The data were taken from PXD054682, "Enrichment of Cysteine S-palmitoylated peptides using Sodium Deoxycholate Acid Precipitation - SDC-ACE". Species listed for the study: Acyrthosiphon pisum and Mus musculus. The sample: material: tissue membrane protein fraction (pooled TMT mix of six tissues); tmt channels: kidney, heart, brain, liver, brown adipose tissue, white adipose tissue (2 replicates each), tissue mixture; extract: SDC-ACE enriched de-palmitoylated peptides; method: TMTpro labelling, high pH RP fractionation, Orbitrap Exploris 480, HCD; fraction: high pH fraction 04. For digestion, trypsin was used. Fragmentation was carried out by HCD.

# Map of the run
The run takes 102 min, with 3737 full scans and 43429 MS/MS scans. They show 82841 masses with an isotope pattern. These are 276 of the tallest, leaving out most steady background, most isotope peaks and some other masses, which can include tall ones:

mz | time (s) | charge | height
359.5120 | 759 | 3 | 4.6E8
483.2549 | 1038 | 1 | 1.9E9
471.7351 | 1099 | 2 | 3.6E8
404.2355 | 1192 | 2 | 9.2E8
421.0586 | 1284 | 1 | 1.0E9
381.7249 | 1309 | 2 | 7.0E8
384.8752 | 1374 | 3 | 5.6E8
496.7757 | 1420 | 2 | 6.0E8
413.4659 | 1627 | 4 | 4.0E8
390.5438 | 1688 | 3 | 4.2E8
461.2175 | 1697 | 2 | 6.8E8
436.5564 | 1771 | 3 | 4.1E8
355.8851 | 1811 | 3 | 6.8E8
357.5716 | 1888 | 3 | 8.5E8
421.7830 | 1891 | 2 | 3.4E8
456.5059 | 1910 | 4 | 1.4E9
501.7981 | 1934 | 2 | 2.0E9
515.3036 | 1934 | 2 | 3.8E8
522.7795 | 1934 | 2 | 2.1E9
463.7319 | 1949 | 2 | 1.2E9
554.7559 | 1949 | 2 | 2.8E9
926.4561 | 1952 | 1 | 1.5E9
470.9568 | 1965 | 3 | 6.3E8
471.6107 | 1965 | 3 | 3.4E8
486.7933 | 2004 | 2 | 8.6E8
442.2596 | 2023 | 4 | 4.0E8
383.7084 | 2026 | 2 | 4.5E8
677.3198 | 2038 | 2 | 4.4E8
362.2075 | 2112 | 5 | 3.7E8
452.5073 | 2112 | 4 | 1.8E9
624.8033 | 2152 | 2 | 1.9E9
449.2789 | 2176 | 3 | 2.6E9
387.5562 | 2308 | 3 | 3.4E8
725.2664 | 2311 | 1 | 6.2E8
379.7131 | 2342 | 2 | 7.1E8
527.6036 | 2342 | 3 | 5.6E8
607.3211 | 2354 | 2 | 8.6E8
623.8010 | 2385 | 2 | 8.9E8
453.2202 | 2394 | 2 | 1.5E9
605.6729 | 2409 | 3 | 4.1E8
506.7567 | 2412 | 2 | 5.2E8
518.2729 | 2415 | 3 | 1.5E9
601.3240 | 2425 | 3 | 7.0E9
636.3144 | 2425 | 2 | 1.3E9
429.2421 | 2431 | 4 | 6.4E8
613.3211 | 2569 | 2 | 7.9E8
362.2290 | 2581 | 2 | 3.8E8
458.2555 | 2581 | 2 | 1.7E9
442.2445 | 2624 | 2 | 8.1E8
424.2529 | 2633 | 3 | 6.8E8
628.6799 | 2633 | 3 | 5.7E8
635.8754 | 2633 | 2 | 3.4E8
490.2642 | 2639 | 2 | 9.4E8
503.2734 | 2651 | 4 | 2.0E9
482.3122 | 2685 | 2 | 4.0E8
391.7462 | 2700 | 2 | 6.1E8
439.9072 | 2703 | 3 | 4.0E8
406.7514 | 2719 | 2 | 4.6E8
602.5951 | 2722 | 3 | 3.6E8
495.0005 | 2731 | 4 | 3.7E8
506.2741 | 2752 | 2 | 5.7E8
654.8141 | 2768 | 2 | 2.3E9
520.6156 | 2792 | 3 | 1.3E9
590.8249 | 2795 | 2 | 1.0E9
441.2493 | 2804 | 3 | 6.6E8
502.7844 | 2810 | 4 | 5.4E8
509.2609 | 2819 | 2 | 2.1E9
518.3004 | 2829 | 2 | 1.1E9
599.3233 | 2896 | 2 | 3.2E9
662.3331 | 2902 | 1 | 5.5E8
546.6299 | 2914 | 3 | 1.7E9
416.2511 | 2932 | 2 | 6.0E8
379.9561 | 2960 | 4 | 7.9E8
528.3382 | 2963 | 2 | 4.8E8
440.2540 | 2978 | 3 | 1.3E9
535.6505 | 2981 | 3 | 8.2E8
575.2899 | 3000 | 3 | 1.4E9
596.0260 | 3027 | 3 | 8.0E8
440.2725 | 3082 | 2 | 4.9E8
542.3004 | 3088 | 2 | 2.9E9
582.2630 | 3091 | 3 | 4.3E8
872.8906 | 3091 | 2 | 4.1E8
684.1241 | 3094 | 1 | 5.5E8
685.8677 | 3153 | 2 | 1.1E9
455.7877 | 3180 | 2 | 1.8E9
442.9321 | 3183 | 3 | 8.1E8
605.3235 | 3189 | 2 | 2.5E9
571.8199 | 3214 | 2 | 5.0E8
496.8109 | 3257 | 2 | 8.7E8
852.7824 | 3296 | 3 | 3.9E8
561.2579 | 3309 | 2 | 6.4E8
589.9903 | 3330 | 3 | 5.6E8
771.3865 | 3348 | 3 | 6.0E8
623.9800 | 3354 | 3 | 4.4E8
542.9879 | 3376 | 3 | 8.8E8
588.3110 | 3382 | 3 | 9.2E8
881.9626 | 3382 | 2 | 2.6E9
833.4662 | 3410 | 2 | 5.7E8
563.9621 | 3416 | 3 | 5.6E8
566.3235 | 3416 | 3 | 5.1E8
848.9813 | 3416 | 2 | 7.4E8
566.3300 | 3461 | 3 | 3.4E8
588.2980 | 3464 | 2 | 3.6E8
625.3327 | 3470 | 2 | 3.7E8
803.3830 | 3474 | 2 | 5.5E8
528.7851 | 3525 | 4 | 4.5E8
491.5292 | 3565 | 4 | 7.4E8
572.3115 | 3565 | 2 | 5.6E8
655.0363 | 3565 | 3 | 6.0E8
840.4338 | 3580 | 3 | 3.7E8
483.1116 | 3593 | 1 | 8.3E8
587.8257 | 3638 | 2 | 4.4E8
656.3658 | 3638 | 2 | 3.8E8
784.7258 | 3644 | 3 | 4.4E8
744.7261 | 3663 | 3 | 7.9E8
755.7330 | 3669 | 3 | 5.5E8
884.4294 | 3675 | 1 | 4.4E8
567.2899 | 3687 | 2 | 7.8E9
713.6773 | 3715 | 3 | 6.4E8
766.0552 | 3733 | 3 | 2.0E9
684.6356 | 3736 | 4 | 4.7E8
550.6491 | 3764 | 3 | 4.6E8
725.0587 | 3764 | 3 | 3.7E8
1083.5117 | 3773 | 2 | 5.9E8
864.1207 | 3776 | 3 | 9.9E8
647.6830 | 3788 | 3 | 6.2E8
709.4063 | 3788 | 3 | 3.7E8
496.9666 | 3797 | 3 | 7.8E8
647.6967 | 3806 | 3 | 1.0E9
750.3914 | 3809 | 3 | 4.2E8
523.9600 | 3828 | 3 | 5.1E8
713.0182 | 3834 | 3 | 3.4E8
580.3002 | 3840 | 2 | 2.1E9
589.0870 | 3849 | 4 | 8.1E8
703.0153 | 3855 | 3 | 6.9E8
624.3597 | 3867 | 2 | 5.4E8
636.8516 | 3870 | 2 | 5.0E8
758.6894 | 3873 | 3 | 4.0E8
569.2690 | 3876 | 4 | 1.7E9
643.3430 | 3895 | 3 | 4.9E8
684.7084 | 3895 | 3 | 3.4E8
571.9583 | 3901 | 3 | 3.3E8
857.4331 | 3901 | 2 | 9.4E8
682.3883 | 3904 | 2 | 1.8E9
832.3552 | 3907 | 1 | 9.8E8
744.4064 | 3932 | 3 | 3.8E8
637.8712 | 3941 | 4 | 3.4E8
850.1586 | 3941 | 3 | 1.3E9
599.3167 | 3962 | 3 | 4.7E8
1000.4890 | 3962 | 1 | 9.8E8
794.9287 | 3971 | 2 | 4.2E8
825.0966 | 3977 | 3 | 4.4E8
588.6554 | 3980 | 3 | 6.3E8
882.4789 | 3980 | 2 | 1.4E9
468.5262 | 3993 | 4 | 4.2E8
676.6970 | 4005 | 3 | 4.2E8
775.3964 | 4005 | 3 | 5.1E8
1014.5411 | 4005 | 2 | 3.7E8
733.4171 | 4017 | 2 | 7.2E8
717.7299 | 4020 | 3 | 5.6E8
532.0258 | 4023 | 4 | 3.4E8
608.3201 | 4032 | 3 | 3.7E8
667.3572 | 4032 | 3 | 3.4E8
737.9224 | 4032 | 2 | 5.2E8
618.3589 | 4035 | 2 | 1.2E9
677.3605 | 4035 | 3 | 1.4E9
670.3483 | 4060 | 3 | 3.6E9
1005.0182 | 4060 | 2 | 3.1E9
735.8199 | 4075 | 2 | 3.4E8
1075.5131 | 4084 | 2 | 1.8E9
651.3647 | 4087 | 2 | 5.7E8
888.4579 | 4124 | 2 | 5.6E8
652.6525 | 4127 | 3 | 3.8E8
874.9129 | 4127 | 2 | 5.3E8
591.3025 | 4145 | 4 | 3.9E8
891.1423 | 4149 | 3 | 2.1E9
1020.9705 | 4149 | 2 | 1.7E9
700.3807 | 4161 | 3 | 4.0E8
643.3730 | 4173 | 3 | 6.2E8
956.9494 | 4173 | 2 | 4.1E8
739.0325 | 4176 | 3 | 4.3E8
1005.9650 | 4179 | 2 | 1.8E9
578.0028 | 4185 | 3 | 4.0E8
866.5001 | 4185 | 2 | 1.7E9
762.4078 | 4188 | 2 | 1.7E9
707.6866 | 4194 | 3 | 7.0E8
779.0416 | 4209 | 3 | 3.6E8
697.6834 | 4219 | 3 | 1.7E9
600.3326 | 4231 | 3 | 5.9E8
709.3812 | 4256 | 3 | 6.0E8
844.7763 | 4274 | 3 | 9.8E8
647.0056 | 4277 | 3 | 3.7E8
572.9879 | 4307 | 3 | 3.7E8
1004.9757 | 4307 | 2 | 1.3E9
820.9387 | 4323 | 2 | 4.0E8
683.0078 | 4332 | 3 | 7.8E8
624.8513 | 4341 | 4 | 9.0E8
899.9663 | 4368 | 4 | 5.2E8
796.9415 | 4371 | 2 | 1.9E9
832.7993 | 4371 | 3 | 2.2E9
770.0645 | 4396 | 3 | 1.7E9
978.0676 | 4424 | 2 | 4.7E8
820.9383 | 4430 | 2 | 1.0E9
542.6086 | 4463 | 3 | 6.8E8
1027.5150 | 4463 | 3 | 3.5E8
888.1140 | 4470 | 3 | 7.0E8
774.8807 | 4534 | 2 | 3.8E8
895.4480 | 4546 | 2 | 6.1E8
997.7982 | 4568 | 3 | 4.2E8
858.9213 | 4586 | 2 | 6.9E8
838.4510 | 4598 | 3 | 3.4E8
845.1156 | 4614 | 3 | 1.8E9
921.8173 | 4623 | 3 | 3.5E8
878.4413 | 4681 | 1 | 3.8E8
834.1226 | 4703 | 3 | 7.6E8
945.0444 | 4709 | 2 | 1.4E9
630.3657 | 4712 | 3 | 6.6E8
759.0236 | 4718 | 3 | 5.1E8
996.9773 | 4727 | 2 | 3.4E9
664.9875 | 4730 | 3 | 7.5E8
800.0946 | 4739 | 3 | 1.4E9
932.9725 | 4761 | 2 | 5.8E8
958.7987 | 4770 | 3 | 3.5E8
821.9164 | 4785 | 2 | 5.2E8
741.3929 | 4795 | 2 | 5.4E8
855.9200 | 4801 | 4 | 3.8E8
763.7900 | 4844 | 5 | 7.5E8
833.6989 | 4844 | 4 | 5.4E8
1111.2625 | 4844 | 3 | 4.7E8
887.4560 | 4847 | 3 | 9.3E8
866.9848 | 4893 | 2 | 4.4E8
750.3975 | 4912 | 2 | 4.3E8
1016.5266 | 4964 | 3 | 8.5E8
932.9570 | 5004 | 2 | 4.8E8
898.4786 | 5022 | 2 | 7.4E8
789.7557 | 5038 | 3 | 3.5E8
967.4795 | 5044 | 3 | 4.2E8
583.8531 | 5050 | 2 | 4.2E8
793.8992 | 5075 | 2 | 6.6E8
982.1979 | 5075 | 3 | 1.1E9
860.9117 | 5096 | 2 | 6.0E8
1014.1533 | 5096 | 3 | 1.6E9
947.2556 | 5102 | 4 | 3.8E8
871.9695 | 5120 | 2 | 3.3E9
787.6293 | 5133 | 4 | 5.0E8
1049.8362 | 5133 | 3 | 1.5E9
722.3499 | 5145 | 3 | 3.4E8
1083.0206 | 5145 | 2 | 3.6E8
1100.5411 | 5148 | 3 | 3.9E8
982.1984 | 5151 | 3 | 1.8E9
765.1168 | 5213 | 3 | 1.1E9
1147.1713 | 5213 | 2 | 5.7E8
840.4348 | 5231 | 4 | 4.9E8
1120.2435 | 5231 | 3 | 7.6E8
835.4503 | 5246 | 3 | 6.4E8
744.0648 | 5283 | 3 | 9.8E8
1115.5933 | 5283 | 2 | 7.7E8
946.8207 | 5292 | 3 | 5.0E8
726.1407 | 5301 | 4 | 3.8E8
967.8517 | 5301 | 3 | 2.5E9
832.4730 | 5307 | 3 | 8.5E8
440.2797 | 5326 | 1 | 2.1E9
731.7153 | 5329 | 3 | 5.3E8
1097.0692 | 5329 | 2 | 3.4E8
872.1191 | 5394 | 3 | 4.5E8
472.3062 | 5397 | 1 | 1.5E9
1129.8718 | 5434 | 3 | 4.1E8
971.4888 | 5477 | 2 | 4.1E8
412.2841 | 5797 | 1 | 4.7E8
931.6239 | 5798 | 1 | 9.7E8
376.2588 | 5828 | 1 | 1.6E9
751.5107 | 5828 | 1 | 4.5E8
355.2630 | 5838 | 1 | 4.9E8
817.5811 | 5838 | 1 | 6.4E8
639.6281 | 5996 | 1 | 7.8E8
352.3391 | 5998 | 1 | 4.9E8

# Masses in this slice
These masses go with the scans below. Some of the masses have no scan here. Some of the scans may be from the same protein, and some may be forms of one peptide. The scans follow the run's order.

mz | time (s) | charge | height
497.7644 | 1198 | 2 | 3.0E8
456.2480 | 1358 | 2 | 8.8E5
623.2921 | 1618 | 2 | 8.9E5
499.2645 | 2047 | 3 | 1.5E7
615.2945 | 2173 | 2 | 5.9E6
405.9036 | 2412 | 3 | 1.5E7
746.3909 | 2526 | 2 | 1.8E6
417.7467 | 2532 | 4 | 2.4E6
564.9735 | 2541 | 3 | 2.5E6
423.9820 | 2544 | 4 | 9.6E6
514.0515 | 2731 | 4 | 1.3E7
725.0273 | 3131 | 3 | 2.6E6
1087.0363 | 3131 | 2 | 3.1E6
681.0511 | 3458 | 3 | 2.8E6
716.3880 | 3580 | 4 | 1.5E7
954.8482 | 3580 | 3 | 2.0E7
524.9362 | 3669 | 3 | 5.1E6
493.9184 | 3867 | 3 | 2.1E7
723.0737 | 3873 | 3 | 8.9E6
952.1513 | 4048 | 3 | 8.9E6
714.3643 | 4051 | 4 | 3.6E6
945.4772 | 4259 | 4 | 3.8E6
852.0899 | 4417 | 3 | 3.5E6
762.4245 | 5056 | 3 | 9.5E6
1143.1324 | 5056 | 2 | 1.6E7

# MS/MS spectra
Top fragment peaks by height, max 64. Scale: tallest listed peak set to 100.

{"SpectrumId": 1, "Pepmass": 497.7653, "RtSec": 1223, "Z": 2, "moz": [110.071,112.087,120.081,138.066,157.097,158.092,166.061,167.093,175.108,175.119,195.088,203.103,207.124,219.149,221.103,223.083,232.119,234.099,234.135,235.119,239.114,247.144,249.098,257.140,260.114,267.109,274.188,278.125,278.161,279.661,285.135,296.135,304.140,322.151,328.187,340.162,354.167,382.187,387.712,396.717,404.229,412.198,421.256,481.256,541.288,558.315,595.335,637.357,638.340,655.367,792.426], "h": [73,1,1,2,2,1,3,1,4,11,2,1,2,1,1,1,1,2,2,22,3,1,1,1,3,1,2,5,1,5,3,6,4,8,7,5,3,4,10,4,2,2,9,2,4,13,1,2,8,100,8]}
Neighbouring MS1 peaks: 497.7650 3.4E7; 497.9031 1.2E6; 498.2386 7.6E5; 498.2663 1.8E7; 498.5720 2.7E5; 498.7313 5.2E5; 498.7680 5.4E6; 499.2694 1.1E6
Fragment matches: none
ID: no peptide assigned

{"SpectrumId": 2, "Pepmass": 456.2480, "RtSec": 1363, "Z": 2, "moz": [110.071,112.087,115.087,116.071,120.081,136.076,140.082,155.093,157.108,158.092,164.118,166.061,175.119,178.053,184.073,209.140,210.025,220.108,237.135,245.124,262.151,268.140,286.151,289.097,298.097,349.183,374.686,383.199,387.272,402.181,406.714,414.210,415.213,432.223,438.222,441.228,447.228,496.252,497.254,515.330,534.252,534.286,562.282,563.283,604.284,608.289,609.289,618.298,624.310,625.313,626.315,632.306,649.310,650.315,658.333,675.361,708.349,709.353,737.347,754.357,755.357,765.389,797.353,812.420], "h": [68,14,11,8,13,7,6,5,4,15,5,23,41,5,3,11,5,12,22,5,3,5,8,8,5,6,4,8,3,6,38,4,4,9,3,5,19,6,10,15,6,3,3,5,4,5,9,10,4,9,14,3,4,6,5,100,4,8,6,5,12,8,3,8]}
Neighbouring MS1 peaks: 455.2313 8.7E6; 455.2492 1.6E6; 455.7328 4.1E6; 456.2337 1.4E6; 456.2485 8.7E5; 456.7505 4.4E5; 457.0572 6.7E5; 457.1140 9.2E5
Fragment matches:
H immonium 110.071
R-NH3 immonium 112.087
y1-H2O+ 157.108
y1-NH3+ 158.092
y1+ 175.119
a2+ 209.140
b2+ 237.135
C[Carbamidomethyl]Q internal 289.097
HC[Carbamidomethyl] internal 298.097
y3+ 387.272
C[Carbamidomethyl]QL internal 402.181
y6++ 406.714
y4+ 515.330
y5-NH3+ 658.333
y5+ 675.361
y6+ 812.420
ID: VHC[Carbamidomethyl]QLVR - 98%
Source protein: Ceramide kinase (Cerk, Q8K4Q7)

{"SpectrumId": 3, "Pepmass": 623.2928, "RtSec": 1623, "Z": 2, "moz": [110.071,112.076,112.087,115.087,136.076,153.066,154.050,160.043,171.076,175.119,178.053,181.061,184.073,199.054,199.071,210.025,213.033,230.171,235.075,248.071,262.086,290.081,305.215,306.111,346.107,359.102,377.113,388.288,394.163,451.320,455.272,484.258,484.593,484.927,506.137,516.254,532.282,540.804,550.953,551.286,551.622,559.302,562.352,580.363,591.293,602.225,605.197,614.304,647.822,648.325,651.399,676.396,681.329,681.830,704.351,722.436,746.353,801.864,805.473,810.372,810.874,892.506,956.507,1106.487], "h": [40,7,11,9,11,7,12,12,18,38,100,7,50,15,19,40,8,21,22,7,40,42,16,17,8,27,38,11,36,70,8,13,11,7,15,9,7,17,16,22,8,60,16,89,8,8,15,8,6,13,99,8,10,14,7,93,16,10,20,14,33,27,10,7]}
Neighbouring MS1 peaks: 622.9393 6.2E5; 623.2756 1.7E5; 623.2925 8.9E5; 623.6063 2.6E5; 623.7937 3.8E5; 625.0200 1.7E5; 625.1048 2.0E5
Fragment matches:
a2+ 262.086
b2+ 290.081
whole tag 305.215
SM[Oxidation]A internal 306.111
b3-H2O+ 359.102
b3+ 377.113
y1+ 451.320
b4-H2O+ 506.137
y2-H2O+ 562.352
y2+ 580.363
precursor-CH4SO++ 591.293
b6-CH4SO+ 602.225
y3+ 651.399
y4+ 722.436
y5-CH4SO+ 805.473
y6-CH4SO+ 892.506
y6+ 956.507
ID: C[Carbamidomethyl]ESM[Oxidation]AAEK[TMTpro] - 99%
Source protein: Vesicle transport protein USE1 (Use1, Q9CQ56)

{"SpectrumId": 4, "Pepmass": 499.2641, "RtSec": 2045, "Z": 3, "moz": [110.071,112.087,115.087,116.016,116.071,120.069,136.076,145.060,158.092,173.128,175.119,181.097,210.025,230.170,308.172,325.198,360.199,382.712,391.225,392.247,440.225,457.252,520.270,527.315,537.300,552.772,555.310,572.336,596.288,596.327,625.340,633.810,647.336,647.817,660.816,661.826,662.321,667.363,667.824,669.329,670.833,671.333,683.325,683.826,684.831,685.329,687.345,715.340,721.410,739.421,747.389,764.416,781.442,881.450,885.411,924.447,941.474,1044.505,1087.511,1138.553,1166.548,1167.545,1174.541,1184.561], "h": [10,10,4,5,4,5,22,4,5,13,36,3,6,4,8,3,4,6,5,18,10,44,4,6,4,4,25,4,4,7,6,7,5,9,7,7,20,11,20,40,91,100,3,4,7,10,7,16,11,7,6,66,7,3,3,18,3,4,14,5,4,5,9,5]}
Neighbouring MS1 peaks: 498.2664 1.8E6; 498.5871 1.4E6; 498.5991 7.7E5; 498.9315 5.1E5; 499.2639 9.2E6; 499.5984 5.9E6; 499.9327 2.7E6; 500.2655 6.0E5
Fragment matches:
R-NH3 immonium 112.087
Y immonium 136.076
y1-NH3+ 158.092
y1+ 175.119
PAR internal 325.198
y3+ 360.199
y7-NH3++ 382.712
y7++ 391.225
b1+ 392.247
y4-NH3+ 440.225
y4+ 457.252
b6++ 520.270
a2+ 527.315
b2-H2O+ 537.300
y9++ 552.772
b2+ 555.310
y5-NH3+ 596.327
y6-NH3+ 667.363
a3+ 687.345
b3+ 715.340
y7-NH3+ 764.416
y7+ 781.442
y8-NH3+ 924.447
y8+ 941.474
y9-NH3+ 1087.511
ID: [TMTpro]-SYC[Carbamidomethyl]PARPGQR - 99%
Source protein: Heat shock 70 kDa protein 12B (Hspa12b, Q9CZJ2)

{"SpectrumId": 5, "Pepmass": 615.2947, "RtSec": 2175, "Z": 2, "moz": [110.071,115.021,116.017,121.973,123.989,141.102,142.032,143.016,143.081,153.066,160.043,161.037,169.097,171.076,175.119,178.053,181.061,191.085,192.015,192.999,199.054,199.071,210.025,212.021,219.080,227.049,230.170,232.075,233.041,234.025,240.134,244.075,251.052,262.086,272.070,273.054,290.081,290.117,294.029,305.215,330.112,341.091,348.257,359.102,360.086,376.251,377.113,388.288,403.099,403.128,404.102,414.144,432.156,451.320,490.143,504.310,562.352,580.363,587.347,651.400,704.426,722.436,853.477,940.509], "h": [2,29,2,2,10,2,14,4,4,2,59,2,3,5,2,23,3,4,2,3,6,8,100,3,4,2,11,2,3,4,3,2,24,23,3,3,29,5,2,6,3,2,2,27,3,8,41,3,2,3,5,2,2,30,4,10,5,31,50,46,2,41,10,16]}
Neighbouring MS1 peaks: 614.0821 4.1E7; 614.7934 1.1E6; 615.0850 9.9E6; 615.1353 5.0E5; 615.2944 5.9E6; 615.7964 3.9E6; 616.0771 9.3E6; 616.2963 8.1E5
Against scan 3, the neutral mass is about 16.00 Da lighter. The peaks in common include that scan's b2+, b3+, y1+, y2+, y3+ and y4+. Shifted by that mass: scan 3's y6+ to 940.509.
Fragment matches:
AA internal 143.081
SM-CO internal 191.085
SM internal 219.080
a2+ 262.086
b2-H2O+ 272.070
b2+ 290.081
SMA internal 290.117
whole tag 305.215
b3-H2O+ 359.102
b3+ 377.113
y1+ 451.320
b4-H2O+ 490.143
y2-H2O+ 562.352
y2+ 580.363
y3+ 651.400
y4-H2O+ 704.426
y4+ 722.436
y5+ 853.477
y6+ 940.509
ID: C[Carbamidomethyl]ESMAAEK[TMTpro] - 99%
Source protein: Vesicle transport protein USE1 (Use1, Q9CQ56)

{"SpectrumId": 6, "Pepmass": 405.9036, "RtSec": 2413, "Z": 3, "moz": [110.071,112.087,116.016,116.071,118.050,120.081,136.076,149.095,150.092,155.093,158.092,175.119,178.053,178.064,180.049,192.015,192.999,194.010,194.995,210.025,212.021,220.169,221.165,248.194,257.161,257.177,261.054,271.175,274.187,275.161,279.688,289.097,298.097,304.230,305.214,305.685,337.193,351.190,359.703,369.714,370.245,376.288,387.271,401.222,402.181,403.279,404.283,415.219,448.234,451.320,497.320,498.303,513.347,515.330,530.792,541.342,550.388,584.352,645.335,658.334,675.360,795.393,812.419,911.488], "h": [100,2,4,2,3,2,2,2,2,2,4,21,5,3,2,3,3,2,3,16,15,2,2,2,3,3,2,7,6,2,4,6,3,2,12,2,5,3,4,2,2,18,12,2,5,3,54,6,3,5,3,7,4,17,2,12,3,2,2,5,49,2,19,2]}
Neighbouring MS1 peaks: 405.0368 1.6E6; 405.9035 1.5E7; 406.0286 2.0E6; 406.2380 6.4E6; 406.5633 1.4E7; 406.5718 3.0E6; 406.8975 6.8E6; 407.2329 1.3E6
Against scan 2, this peptide measures about 304.21 Da heavier. Recurring here: scan 2's y1+, y3+, y4+, y5+ and y6+. Shifted by that mass: scan 2's b2+ to 541.342.
Fragment matches:
H immonium 110.071
R-NH3 immonium 112.087
y1-NH3+ 158.092
y1+ 175.119
y2-NH3+ 257.161
b2++ 271.175
y2+ 274.187
C[Carbamidomethyl]Q internal 289.097
HC[Carbamidomethyl] internal 298.097
whole tag 305.214
b3++ 351.190
y3-NH3+ 370.245
a1+ 376.288
y3+ 387.271
C[Carbamidomethyl]QL internal 402.181
b1+ 404.283
b4++ 415.219
y4-H2O+ 497.320
y4-NH3+ 498.303
a2+ 513.347
y4+ 515.330
b2+ 541.342
y5-NH3+ 658.334
y5+ 675.360
y6-NH3+ 795.393
y6+ 812.419
ID: [TMTpro]-VHC[Carbamidomethyl]QLVR - 99%
Source protein: Ceramide kinase (Cerk, Q8K4Q7)

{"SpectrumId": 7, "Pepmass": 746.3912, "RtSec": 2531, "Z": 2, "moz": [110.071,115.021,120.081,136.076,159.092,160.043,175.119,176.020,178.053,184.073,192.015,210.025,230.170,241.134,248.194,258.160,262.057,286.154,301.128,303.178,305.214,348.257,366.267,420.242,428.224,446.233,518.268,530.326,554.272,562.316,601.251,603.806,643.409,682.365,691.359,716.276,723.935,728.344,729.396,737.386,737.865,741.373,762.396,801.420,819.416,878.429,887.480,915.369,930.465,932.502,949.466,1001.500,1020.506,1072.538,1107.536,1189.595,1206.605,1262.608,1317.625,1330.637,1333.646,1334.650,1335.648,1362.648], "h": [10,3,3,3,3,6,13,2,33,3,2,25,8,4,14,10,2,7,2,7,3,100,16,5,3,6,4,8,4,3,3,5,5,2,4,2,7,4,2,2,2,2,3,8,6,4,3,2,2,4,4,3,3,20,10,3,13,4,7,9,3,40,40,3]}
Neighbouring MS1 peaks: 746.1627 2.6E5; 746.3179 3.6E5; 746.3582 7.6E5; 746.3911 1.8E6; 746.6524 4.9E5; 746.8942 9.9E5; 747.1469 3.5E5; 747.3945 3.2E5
Fragment matches:
y1+ 175.119
y2-NH3+ 286.154
y2+ 303.178
whole tag 305.214
b1+ 420.242
b3+ 562.316
b4+ 691.359
precursor-H2O++ 737.386
b5+ 762.396
y7+ 801.420
b6+ 819.416
y8+ 930.465
b7+ 932.502
y9+ 1001.500
y10+ 1072.538
b9+ 1189.595
ID: [TMTpro]-DAAEAGLQEQR - 99%
Source protein: ATP-dependent RNA helicase DHX58 (Dhx58, Q99J87)

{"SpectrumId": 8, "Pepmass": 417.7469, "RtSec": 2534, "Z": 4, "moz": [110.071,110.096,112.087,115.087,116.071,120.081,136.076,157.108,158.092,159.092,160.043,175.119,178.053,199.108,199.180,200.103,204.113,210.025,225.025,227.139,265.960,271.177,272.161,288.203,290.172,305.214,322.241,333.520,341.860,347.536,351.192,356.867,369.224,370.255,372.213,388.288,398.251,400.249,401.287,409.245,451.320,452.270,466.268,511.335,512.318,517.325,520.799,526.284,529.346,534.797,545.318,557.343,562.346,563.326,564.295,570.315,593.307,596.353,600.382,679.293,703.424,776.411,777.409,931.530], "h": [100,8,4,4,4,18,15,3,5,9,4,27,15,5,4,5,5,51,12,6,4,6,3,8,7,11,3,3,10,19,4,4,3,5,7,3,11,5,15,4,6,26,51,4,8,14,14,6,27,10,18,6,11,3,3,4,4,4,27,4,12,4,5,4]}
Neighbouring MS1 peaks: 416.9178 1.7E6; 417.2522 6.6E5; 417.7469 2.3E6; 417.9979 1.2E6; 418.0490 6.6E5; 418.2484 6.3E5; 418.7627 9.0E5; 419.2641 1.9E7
Fragment matches:
H immonium 110.071
R-NH3 immonium 112.087
y1-H2O+ 157.108
y1-NH3+ 158.092
y1+ 175.119
AQ internal 200.103
y2-NH3+ 271.177
y2+ 288.203
whole tag 305.214
b6+++ 356.867
y6++ 369.224
y3+ 401.287
b4++ 409.245
b5++ 466.268
y4-H2O+ 511.335
y4-NH3+ 512.318
b6-NH3++ 526.284
y4+ 529.346
b6++ 534.797
b7++ 570.315
y5+ 600.382
b5+ 931.530
ID: [TMTpro]-RLENNHAQLLR - 99%
Source protein: Caveolae-associated protein 2 (Cavin2, Q63918)

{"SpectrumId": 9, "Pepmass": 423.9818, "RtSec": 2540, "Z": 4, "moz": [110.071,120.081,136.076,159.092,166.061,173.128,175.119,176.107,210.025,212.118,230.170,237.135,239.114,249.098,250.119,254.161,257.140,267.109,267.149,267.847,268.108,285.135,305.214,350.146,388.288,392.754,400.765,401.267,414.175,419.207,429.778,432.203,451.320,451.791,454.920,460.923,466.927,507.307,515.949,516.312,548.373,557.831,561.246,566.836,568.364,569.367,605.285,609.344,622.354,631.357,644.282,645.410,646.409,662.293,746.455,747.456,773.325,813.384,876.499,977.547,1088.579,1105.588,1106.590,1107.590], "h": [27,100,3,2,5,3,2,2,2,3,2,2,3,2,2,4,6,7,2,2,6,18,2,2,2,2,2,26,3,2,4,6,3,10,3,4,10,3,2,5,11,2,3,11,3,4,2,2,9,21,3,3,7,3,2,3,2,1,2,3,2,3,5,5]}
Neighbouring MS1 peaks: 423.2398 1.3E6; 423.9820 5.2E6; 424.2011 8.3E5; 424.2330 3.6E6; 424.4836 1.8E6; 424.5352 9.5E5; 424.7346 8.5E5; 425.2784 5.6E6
Fragment matches:
H immonium 110.071
F immonium 120.081
HE-CO internal 239.114
HE-H2O internal 249.098
PR internal 254.161
FH-CO internal 257.140
HE internal 267.109
a2+ 267.149
y4+++ 267.847
FH internal 285.135
whole tag 305.214
y4-NH3++ 392.754
y4++ 401.267
FHE internal 414.175
b3+ 432.203
y1+ 451.320
y5++ 451.791
y9+++ 466.927
y6-H2O++ 507.307
y10+++ 515.949
y6++ 516.312
y2+ 548.373
y7-H2O++ 557.831
b4+ 561.246
y7++ 566.836
y8-H2O++ 622.354
y8++ 631.357
b5-H2O+ 644.282
b5+ 662.293
b6-H2O+ 773.325
ID: FFHETETPRPK[TMTpro] - 99%
Source protein: NADH dehydrogenase [ubiquinone] 1 alpha subcomplex subunit 6 (Ndufa6, Q9CQZ5)

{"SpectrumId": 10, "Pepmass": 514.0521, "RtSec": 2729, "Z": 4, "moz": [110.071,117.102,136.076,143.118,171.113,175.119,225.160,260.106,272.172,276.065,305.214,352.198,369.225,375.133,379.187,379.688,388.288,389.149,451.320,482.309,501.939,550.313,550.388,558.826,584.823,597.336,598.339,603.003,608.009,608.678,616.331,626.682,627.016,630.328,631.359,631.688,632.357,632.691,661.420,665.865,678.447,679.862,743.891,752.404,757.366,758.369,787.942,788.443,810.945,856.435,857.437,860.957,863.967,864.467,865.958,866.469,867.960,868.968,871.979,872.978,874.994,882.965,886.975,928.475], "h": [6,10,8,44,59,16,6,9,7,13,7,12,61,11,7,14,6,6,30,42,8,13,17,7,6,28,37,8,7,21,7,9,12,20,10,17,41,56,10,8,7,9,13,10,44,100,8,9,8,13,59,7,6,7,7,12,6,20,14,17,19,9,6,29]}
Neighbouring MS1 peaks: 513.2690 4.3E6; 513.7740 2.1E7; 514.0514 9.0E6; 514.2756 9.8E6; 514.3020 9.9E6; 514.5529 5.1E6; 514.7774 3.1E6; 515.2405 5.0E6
Fragment matches:
whole tag 305.214
y1+ 451.320
b9+++ 501.939
b6-NH3++ 550.313
y2+ 550.388
b6++ 558.826
b7-NH3++ 630.328
y3-NH3+ 661.420
y3+ 678.447
b8-NH3++ 679.862
b9-NH3++ 743.891
b9++ 752.404
ID: [TMTpro]-ERLERQC[Carbamidomethyl]VQVK[TMTpro] - 90%
Source protein: Caveolae-associated protein 2 (Cavin2, Q63918)

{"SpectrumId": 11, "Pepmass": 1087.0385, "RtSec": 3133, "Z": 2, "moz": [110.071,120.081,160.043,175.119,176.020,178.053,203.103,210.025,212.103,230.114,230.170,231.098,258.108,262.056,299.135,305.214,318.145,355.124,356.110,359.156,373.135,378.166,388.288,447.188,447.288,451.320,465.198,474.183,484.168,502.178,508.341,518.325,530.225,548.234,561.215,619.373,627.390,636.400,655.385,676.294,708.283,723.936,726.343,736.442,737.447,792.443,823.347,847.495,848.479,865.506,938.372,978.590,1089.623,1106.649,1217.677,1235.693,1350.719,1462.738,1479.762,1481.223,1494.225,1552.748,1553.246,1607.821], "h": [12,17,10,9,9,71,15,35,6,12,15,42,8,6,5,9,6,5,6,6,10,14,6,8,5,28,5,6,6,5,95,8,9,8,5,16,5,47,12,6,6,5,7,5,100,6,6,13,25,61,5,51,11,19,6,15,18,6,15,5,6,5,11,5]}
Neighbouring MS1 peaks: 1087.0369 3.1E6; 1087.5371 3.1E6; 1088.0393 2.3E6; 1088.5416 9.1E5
Fragment matches:
F immonium 120.081
a2+ 203.103
TQ-H2O internal 212.103
TQ internal 230.114
b2+ 231.098
QE internal 258.108
whole tag 305.214
QED-H2O internal 355.124
TQE internal 359.156
QED internal 373.135
b3+ 378.166
b4-H2O+ 447.188
y1+ 451.320
b4+ 465.198
TQED internal 474.183
QEDE internal 502.178
y2+ 508.341
b5-H2O+ 548.234
y3-NH3+ 619.373
y3+ 636.400
b6-H2O+ 676.294
y4+ 737.447
b7+ 823.347
y5-H2O+ 847.495
y5-NH3+ 848.479
y5+ 865.506
b8+ 938.372
y6+ 978.590
y7-NH3+ 1089.623
y7+ 1106.649
y8-H2O+ 1217.677
y8+ 1235.693
y9+ 1350.719
y10-NH3+ 1462.738
y10+ 1479.762
y11+ 1607.821
ID: TEFSTQEDEQLQTQGK[TMTpro] - 99%
Source protein: Phytanoyl-CoA dioxygenase domain-containing protein 1 (Phyhd1, Q9DB26)

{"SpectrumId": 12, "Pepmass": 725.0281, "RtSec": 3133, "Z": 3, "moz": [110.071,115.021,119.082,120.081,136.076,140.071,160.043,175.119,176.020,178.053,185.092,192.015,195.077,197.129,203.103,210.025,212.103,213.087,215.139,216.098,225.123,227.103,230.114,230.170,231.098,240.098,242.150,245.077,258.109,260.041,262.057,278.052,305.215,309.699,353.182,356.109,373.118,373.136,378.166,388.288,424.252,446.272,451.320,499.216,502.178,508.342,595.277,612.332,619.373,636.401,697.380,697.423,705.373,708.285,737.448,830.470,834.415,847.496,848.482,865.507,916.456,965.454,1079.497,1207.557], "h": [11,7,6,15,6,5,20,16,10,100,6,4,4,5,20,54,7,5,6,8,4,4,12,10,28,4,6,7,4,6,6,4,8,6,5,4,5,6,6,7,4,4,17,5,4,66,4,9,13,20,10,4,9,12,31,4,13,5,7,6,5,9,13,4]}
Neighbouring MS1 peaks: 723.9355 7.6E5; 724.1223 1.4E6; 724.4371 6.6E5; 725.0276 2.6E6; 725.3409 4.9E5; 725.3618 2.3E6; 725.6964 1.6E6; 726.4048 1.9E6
Same neutral mass as scan 11, in a different charge state and at about the same time. Recurring here: scan 11's b2+, b3+, y1+, y2+, y3+, y4+ and y5+.
Fragment matches:
F immonium 120.081
a2+ 203.103
b2-H2O+ 213.087
b2+ 231.098
whole tag 305.215
QED internal 373.136
b3+ 378.166
y5-H2O++ 424.252
y1+ 451.320
QEDE internal 502.178
y2+ 508.342
y3-NH3+ 619.373
y3+ 636.401
y4+ 737.448
y5-H2O+ 847.496
y5-NH3+ 848.482
y5+ 865.507
ID: TEFSTQEDEQLQTQGK[TMTpro] - 90%
Source protein: Phytanoyl-CoA dioxygenase domain-containing protein 1 (Phyhd1, Q9DB26)

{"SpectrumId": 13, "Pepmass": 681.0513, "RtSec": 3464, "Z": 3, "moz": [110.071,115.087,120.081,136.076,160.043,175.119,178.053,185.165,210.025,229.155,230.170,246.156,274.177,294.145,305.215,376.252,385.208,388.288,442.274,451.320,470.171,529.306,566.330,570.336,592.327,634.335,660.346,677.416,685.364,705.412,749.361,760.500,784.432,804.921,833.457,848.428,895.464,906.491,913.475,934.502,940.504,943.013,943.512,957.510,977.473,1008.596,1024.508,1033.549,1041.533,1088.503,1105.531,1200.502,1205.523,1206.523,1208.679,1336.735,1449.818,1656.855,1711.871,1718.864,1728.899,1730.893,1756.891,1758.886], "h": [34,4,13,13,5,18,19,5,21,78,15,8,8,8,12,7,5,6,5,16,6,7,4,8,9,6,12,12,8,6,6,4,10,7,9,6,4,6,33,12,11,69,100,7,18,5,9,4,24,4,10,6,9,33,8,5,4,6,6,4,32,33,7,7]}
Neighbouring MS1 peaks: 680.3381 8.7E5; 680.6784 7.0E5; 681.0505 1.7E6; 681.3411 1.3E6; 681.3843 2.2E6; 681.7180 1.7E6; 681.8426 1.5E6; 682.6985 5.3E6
Fragment matches:
whole tag 305.215
b1+ 376.252
y1+ 451.320
b3+ 592.327
a4+ 677.416
b4+ 705.412
y4-NH3+ 760.500
y6+ 1008.596
b7+ 1033.549
y8+ 1208.679
y9+ 1336.735
y10+ 1449.818
ID: [TMTpro]-ASELQAEC[Carbamidomethyl]AGLRK[TMTpro] - 90%
Source protein: Fibrinogen C domain-containing protein 1 (Fibcd1, A2AV25)

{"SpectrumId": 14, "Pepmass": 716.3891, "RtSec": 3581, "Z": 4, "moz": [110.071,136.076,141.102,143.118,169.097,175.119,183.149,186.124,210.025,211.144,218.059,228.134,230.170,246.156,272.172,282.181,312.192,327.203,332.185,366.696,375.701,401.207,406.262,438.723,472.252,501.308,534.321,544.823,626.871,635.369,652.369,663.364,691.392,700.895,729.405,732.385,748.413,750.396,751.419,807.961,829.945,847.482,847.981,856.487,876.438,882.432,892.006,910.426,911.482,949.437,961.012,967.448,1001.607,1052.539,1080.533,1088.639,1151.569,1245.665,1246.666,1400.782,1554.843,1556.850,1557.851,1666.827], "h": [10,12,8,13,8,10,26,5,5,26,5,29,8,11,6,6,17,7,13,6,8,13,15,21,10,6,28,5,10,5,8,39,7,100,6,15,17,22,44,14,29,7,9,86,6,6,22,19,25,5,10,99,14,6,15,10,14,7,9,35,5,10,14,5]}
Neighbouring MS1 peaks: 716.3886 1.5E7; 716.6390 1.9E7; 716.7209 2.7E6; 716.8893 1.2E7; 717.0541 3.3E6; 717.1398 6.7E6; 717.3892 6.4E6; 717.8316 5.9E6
Fragment matches:
AP-CO internal 141.102
AP internal 169.097
y1+ 175.119
PL-CO internal 183.149
PL internal 211.144
C[Carbamidomethyl]G internal 218.059
y2+ 246.156
IAP internal 282.181
PLT internal 312.192
b1+ 406.262
y4+ 472.252
y6++ 501.308
b2+ 534.321
y7++ 544.823
a3+ 635.369
y9++ 652.369
b3+ 663.364
y10++ 700.895
b4-H2O+ 732.385
b4+ 750.396
y11++ 751.419
y12++ 807.961
y13-H2O++ 847.482
y13-NH3++ 847.981
y13++ 856.487
a5+ 882.432
y14++ 892.006
b5+ 910.426
b6-H2O+ 949.437
b6+ 967.448
y6+ 1001.607
a7+ 1052.539
b7+ 1080.533
y7+ 1088.639
b8+ 1151.569
y10+ 1400.782
ID: [TMTpro]-TQESC[Carbamidomethyl]GIAPLTPSQSPK[TMTpro]PEAR - 99%
Source protein: Heat shock 70 kDa protein 12B (Hspa12b, Q9CZJ2)

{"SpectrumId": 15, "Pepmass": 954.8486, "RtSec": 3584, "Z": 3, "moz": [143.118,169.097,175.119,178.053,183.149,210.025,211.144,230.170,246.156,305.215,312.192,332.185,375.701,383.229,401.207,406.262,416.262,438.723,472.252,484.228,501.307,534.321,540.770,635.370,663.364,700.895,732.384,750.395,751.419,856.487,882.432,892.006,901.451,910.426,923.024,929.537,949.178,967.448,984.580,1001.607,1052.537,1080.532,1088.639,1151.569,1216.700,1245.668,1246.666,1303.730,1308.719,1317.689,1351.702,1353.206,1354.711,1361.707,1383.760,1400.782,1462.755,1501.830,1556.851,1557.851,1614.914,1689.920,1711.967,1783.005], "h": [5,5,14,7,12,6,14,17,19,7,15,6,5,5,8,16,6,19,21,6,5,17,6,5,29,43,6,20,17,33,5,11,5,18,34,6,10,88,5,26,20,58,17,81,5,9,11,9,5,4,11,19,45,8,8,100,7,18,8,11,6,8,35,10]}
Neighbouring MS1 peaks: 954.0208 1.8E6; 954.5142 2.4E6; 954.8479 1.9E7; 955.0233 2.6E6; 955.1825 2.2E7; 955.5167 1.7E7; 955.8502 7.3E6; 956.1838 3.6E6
The same neutral mass as scan 14, at another charge and at about the same time. Recurring here: that scan's y6+, y6++, y7+, y10+, y10++, y11++, y13++ and y14++.
Fragment matches:
AP internal 169.097
y1+ 175.119
PL-CO internal 183.149
PL internal 211.144
y2+ 246.156
whole tag 305.215
PLT internal 312.192
APLT internal 383.229
b1+ 406.262
y4+ 472.252
y6++ 501.307
b2+ 534.321
a3+ 635.370
b3+ 663.364
y10++ 700.895
b4-H2O+ 732.384
b4+ 750.395
y11++ 751.419
y13++ 856.487
a5+ 882.432
y14++ 892.006
b5+ 910.426
PSQSPK[TMTpro] internal 929.537
precursor-NH3+++ 949.178
b6+ 967.448
y6-NH3+ 984.580
y6+ 1001.607
a7+ 1052.537
b7+ 1080.532
y7+ 1088.639
b8+ 1151.569
y8+ 1216.700
y9+ 1303.730
b10+ 1361.707
y10-NH3+ 1383.760
y10+ 1400.782
b11+ 1462.755
y11+ 1501.830
y12+ 1614.914
y13+ 1711.967
y14+ 1783.005
ID: [TMTpro]-TQESC[Carbamidomethyl]GIAPLTPSQSPK[TMTpro]PEAR - 99%
Source protein: Heat shock 70 kDa protein 12B (Hspa12b, Q9CZJ2)

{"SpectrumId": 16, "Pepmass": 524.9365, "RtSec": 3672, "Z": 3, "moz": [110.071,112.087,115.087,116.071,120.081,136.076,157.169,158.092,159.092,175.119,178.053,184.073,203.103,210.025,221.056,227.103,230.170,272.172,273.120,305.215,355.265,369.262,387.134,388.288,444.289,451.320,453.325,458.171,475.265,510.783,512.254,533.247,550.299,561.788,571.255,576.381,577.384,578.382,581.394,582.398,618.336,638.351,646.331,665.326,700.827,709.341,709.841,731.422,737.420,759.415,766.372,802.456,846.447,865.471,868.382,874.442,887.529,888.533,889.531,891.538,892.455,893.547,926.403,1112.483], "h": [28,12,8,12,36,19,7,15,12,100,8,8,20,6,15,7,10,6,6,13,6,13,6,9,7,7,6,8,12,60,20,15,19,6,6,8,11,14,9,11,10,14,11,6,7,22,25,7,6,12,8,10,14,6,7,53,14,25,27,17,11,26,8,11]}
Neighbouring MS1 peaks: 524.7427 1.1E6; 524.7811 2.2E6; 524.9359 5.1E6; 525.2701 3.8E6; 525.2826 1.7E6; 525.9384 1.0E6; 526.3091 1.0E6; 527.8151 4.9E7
Fragment matches:
R-NH3 immonium 112.087
F immonium 120.081
y1-NH3+ 158.092
W immonium 159.092
y1+ 175.119
whole tag 305.215
b5++ 512.254
y4+ 550.299
b6++ 561.788
y5+ 665.326
y6+ 766.372
y7+ 926.403
y8+ 1112.483
ID: [TMTpro]-RWC[Carbamidomethyl]TDVFER - 99%
Source protein: Heat shock 70 kDa protein 12B (Hspa12b, Q9CZJ2)

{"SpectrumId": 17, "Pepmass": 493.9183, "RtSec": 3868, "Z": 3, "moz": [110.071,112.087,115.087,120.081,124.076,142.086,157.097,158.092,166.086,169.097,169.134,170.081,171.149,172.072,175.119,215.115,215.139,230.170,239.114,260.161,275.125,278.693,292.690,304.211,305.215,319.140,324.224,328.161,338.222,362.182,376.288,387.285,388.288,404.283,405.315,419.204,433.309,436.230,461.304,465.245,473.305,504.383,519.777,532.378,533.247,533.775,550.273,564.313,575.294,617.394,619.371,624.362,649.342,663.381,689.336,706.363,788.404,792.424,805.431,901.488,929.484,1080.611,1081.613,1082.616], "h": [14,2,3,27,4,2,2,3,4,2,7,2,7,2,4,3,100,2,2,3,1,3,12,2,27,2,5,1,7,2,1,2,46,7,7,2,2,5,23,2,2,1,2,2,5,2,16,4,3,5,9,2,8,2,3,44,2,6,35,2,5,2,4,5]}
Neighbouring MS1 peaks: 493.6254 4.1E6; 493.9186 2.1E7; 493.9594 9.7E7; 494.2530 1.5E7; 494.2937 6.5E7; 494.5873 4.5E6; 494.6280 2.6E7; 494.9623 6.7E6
Fragment matches:
H immonium 110.071
F immonium 120.081
y1+ 166.086
whole tag 305.215
a1+ 376.288
b1+ 404.283
b5++ 465.245
y4-H2O+ 533.247
b6++ 533.775
b2+ 564.313
b7-H2O++ 575.294
b3+ 663.381
b4+ 792.424
a5+ 901.488
b5+ 929.484
ID: [TMTpro]-VC[Carbamidomethyl]VEHHTFF - 85%
Source protein: Band 4.1-like protein 3 (Epb41l3, Q9WV92) (or a close relative)

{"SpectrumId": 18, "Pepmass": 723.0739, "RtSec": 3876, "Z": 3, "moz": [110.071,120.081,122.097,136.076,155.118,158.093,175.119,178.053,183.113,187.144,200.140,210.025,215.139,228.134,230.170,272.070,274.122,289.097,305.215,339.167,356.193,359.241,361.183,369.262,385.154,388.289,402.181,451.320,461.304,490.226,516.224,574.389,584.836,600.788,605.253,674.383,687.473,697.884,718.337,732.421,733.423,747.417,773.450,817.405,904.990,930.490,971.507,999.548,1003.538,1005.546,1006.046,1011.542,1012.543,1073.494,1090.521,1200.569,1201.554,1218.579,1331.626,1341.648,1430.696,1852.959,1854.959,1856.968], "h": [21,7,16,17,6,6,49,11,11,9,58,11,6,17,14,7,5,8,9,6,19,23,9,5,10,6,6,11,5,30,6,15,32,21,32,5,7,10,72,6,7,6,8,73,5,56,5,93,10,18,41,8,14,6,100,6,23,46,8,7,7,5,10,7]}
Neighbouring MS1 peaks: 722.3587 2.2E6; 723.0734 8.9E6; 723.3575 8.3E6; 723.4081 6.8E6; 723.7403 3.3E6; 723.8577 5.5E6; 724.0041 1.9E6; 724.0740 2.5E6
Fragment matches:
y1-NH3+ 158.093
y1+ 175.119
whole tag 305.215
y3+ 359.241
b1++ 369.262
b5++ 584.836
y6+ 674.383
b7++ 697.884
b8++ 747.417
y7+ 773.450
b11++ 904.990
y9+ 999.548
y12+ 1331.626
y13+ 1430.696
ID: [TMTpro]-K[TMTpro]VC[Carbamidomethyl]GDPEVTVDALR - 99%
Source protein: E3 ubiquitin-protein ligase HECTD3 (Hectd3, Q3U487)

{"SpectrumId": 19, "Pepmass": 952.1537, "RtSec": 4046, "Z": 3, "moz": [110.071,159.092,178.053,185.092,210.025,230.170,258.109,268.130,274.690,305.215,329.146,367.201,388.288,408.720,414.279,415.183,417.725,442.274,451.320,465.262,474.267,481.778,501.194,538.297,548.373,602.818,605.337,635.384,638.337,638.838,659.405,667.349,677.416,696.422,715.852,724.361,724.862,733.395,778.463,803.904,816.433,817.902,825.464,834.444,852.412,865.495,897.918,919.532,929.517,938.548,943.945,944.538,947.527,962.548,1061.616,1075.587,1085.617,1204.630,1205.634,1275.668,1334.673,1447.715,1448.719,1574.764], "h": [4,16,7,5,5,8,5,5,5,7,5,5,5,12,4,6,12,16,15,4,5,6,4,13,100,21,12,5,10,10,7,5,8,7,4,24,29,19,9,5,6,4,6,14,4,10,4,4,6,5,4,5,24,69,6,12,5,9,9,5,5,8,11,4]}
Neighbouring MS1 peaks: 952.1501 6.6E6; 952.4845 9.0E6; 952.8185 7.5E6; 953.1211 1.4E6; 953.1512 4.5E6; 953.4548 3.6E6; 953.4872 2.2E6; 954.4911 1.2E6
Fragment matches:
H immonium 110.071
W immonium 159.092
PS internal 185.092
QE internal 258.109
y2++ 274.690
whole tag 305.215
QEA internal 329.146
b3++ 367.201
b4-H2O++ 408.720
a1+ 414.279
PSTE internal 415.183
b4++ 417.725
b1+ 442.274
y1+ 451.320
b5-H2O++ 465.262
b5++ 474.267
y6++ 481.778
b6++ 538.297
y2+ 548.373
b7++ 602.818
b2+ 605.337
b8++ 638.337
b8++ iso1 638.838
y3-H2O+ 659.405
y3+ 677.416
b10-NH3++ 715.852
b10++ 724.361
b10++ iso1 724.862
b3+ 733.395
y4+ 778.463
b4-H2O+ 816.433
b4+ 834.444
y5+ 865.495
a5+ 919.532
b5-H2O+ 929.517
y6-H2O+ 944.538
b5+ 947.527
y6+ 962.548
y7+ 1061.616
b6+ 1075.587
b7+ 1204.630
b7+ iso1 1205.634
b8+ 1275.668
b10+ 1447.715
b10+ iso1 1448.719
ID: [TMTpro]-HYQTIQEAGDWC[Carbamidomethyl]VPSTEPK[TMTpro] - 99%
Source protein: [Pyruvate dehydrogenase (acetyl-transferring)] kinase isozyme 2, mitochondrial (Pdk2, Q9JK42)

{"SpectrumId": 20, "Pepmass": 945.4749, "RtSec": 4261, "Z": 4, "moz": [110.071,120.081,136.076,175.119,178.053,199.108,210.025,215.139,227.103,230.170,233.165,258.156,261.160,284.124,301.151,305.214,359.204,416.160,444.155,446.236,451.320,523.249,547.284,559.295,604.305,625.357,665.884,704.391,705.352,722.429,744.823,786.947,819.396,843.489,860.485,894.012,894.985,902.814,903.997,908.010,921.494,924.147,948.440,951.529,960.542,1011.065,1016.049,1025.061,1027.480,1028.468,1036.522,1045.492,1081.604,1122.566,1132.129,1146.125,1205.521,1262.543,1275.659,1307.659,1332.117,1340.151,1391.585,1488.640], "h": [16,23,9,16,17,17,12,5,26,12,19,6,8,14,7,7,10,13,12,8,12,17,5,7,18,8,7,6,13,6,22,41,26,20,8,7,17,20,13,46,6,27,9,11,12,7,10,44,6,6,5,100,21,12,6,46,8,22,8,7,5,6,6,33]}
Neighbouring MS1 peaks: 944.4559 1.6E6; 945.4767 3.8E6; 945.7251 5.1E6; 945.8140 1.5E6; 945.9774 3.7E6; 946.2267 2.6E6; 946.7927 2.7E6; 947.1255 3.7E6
Fragment matches:
F immonium 120.081
y1+ 175.119
EP-CO internal 199.108
IT internal 215.139
EP internal 227.103
a2+ 233.165
b2+ 261.160
PEG internal 284.124
whole tag 305.214
y3+ 359.204
PEGC[Carbamidomethyl] internal 444.155
y4+ 446.236
y10++ 523.249
y5+ 547.284
y6+ 604.305
y7+ 705.352
y14++ 744.823
y8+ 819.396
b13++ 860.485
b14-H2O++ 894.985
b14++ 903.997
y9+ 948.440
b15-H2O++ 951.529
b15++ 960.542
b16-H2O++ 1016.049
b16++ 1025.061
y10-H2O+ 1027.480
y10-NH3+ 1028.468
y10+ 1045.492
b17++ 1081.604
b18++ 1146.125
y11+ 1205.521
y12+ 1262.543
y13+ 1391.585
y14+ 1488.640
ID: FITDPGVRK[TMTpro]C[Carbamidomethyl]GALSLELEPEGC[Carbamidomethyl]PENTGTSPSR - 99%
Source protein: Heat shock 70 kDa protein 12B (Hspa12b, Q9CZJ2)

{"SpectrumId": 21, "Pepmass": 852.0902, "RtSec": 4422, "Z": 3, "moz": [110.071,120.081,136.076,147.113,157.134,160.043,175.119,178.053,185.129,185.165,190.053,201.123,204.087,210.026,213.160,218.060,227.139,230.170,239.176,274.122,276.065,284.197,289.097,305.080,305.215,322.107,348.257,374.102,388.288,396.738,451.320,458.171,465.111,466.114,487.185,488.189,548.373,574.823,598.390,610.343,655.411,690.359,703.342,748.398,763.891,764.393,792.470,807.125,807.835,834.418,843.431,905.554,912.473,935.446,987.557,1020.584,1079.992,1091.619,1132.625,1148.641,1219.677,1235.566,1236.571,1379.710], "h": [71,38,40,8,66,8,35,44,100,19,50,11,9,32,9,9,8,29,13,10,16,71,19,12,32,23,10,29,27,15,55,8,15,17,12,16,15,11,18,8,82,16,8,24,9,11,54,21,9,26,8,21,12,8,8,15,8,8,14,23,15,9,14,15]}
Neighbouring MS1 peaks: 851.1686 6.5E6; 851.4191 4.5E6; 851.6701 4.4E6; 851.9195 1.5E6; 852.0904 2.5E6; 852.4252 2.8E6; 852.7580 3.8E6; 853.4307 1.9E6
Fragment matches:
H immonium 110.071
F immonium 120.081
a2+ 157.134
b2+ 185.129
IV-CO internal 185.165
IV internal 213.160
C[Carbamidomethyl]G internal 218.060
IC[Carbamidomethyl] internal 274.122
b3+ 284.197
C[Carbamidomethyl]GA internal 289.097
whole tag 305.215
y4++ 396.738
y1+ 451.320
y8++ 574.823
y2+ 598.390
y9++ 610.343
y3+ 655.411
y10++ 690.359
y11++ 763.891
y11++ iso1 764.393
y4+ 792.470
y5+ 905.554
y14++ 935.446
y6+ 1020.584
y7+ 1091.619
y8+ 1148.641
y9+ 1219.677
y10+ 1379.710
ID: AIVIC[Carbamidomethyl]GANDNFC[Carbamidomethyl]AGADIHGFK[TMTpro] - 99%
Source protein: Peroxisomal bifunctional enzyme (Ehhadh, Q9DBM2)

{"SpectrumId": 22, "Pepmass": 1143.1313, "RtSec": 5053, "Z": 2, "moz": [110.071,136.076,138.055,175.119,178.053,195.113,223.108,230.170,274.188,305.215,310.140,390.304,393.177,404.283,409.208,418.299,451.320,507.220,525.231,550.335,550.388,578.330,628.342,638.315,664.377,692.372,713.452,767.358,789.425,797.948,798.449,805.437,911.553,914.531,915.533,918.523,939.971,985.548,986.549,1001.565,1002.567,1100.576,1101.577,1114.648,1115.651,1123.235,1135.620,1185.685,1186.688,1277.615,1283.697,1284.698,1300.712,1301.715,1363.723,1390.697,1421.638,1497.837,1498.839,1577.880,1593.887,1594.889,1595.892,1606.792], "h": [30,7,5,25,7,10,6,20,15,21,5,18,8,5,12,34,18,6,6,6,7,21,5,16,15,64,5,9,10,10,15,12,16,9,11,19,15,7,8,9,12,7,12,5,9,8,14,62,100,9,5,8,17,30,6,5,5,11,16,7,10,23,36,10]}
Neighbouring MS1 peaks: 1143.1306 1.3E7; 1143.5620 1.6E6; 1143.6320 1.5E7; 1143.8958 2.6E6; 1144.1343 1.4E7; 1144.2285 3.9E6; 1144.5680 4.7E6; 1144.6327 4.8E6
Fragment matches:
y1+ 175.119
y2+ 274.188
whole tag 305.215
a1+ 390.304
PPVN[Deamidated] internal 409.208
b1+ 418.299
a2+ 550.335
b2+ 578.330
a3+ 664.377
b3+ 692.372
b4+ 789.425
y8+ 914.531
b6+ 985.548
b6+ iso1 986.549
y9+ 1001.565
y9+ iso1 1002.567
b7+ 1100.576
y10+ 1114.648
y11+ 1185.685
y12-NH3+ 1283.697
b9+ 1284.698
y12+ 1300.712
y15+ 1593.887
ID: [TMTpro]-LC[Carbamidomethyl]NPPVN[Deamidated]AISPTVITEVR - 99%
Source protein: Peroxisomal bifunctional enzyme (Ehhadh, Q9DBM2)

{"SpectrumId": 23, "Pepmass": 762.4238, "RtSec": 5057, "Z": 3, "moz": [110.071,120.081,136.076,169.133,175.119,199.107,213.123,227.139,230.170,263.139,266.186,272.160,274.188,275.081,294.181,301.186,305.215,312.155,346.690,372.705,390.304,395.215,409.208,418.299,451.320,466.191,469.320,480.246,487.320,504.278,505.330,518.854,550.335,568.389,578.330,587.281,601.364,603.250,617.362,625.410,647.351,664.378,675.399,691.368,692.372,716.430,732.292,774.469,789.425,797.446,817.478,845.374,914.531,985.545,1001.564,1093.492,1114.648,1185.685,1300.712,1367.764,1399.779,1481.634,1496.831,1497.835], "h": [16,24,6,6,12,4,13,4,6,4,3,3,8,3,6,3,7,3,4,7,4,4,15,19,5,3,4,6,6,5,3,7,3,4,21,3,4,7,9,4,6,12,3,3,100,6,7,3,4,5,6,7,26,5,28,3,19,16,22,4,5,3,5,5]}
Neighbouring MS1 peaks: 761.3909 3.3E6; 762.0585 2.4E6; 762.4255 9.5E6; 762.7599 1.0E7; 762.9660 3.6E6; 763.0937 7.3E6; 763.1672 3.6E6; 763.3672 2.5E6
Same neutral mass as scan 22, at another charge and at about the same time. Recurring here: that scan's b6+, y1+, y2+, y8+, y9+, y10+, y11+ and y12+.
Fragment matches:
y1+ 175.119
PT internal 199.107
AIS internal 272.160
y2+ 274.188
C[Carbamidomethyl]N internal 275.081
PPV internal 294.181
whole tag 305.215
PVN[Deamidated] internal 312.155
a1+ 390.304
PPVN[Deamidated] internal 409.208
b1+ 418.299
PPVN[Deamidated]A internal 480.246
y4+ 504.278
a2+ 550.335
b2+ 578.330
y5+ 617.362
a3+ 664.378
b3+ 692.372
y6+ 716.430
b4+ 789.425
y15++ 797.446
y7+ 817.478
y8+ 914.531
b6+ 985.545
y9+ 1001.564
y10+ 1114.648
y11+ 1185.685
y12+ 1300.712
y13+ 1399.779
y14+ 1496.831
y14+ iso1 1497.835
ID: [TMTpro]-LC[Carbamidomethyl]NPPVN[Deamidated]AISPTVITEVR - 99%
Source protein: Peroxisomal bifunctional enzyme (Ehhadh, Q9DBM2)

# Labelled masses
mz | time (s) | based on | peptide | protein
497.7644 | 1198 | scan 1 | unknown | -
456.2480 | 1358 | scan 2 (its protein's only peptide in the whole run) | VHC[Carbamidomethyl]QLVR | Cerk (rests on one peptide)
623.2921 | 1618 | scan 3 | C[Carbamidomethyl]ESM[Oxidation]AAEK[TMTpro] | Use1
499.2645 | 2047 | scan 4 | [TMTpro]-SYC[Carbamidomethyl]PARPGQR | Hspa12b
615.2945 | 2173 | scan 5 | C[Carbamidomethyl]ESMAAEK[TMTpro] | Use1
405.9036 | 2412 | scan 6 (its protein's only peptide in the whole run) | [TMTpro]-VHC[Carbamidomethyl]QLVR | Cerk (rests on one peptide)
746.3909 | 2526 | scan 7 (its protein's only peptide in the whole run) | [TMTpro]-DAAEAGLQEQR | Dhx58 (rests on one peptide)
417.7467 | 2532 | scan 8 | [TMTpro]-RLENNHAQLLR | Cavin2
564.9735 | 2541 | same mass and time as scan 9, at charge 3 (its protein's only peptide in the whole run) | FFHETETPRPK[TMTpro] | Ndufa6 (rests on one peptide)
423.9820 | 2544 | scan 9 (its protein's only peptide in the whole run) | FFHETETPRPK[TMTpro] | Ndufa6 (rests on one peptide)
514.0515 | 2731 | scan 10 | [TMTpro]-ERLERQC[Carbamidomethyl]VQVK[TMTpro] | Cavin2
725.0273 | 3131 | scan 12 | TEFSTQEDEQLQTQGK[TMTpro] | Phyhd1
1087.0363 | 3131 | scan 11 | TEFSTQEDEQLQTQGK[TMTpro] | Phyhd1
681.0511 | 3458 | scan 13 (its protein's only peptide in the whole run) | [TMTpro]-ASELQAEC[Carbamidomethyl]AGLRK[TMTpro] | Fibcd1 (rests on one peptide)
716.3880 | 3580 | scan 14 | [TMTpro]-TQESC[Carbamidomethyl]GIAPLTPSQSPK[TMTpro]PEAR | Hspa12b
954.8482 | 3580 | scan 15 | [TMTpro]-TQESC[Carbamidomethyl]GIAPLTPSQSPK[TMTpro]PEAR | Hspa12b
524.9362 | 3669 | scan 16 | [TMTpro]-RWC[Carbamidomethyl]TDVFER | Hspa12b
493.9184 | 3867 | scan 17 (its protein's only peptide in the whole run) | [TMTpro]-VC[Carbamidomethyl]VEHHTFF | Epb41l3 (or a close relative) (rests on one peptide)
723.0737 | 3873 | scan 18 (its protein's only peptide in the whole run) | [TMTpro]-K[TMTpro]VC[Carbamidomethyl]GDPEVTVDALR | Hectd3 (rests on one peptide)
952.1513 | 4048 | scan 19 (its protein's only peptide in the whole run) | [TMTpro]-HYQTIQEAGDWC[Carbamidomethyl]VPSTEPK[TMTpro] | Pdk2 (rests on one peptide)
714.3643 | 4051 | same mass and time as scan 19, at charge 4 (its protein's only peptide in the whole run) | [TMTpro]-HYQTIQEAGDWC[Carbamidomethyl]VPSTEPK[TMTpro] | Pdk2 (rests on one peptide)
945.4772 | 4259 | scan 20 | FITDPGVRK[TMTpro]C[Carbamidomethyl]GALSLELEPEGC[Carbamidomethyl]PENTGTSPSR | Hspa12b
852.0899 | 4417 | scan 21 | AIVIC[Carbamidomethyl]GANDNFC[Carbamidomethyl]AGADIHGFK[TMTpro] | Ehhadh
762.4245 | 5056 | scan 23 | [TMTpro]-LC[Carbamidomethyl]NPPVN[Deamidated]AISPTVITEVR | Ehhadh
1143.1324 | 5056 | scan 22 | [TMTpro]-LC[Carbamidomethyl]NPPVN[Deamidated]AISPTVITEVR | Ehhadh

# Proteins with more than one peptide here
- Scans 4, 14, 15, 16 and 20: 4 peptides of Heat shock 70 kDa protein 12B (Hspa12b, Q9CZJ2). These scans cover residues 32-52, 568-576, 593-602 and 618-649 of its 685 residues.
- Scans 8 and 10: 2 peptides of Caveolae-associated protein 2 (Cavin2, Q63918). These scans cover residues 130-151 of its 418 residues.
- Scans 21, 22 and 23: 2 peptides of Peroxisomal bifunctional enzyme (Ehhadh, Q9DBM2). These scans cover residues 16-33 and 47-67 of its 718 residues.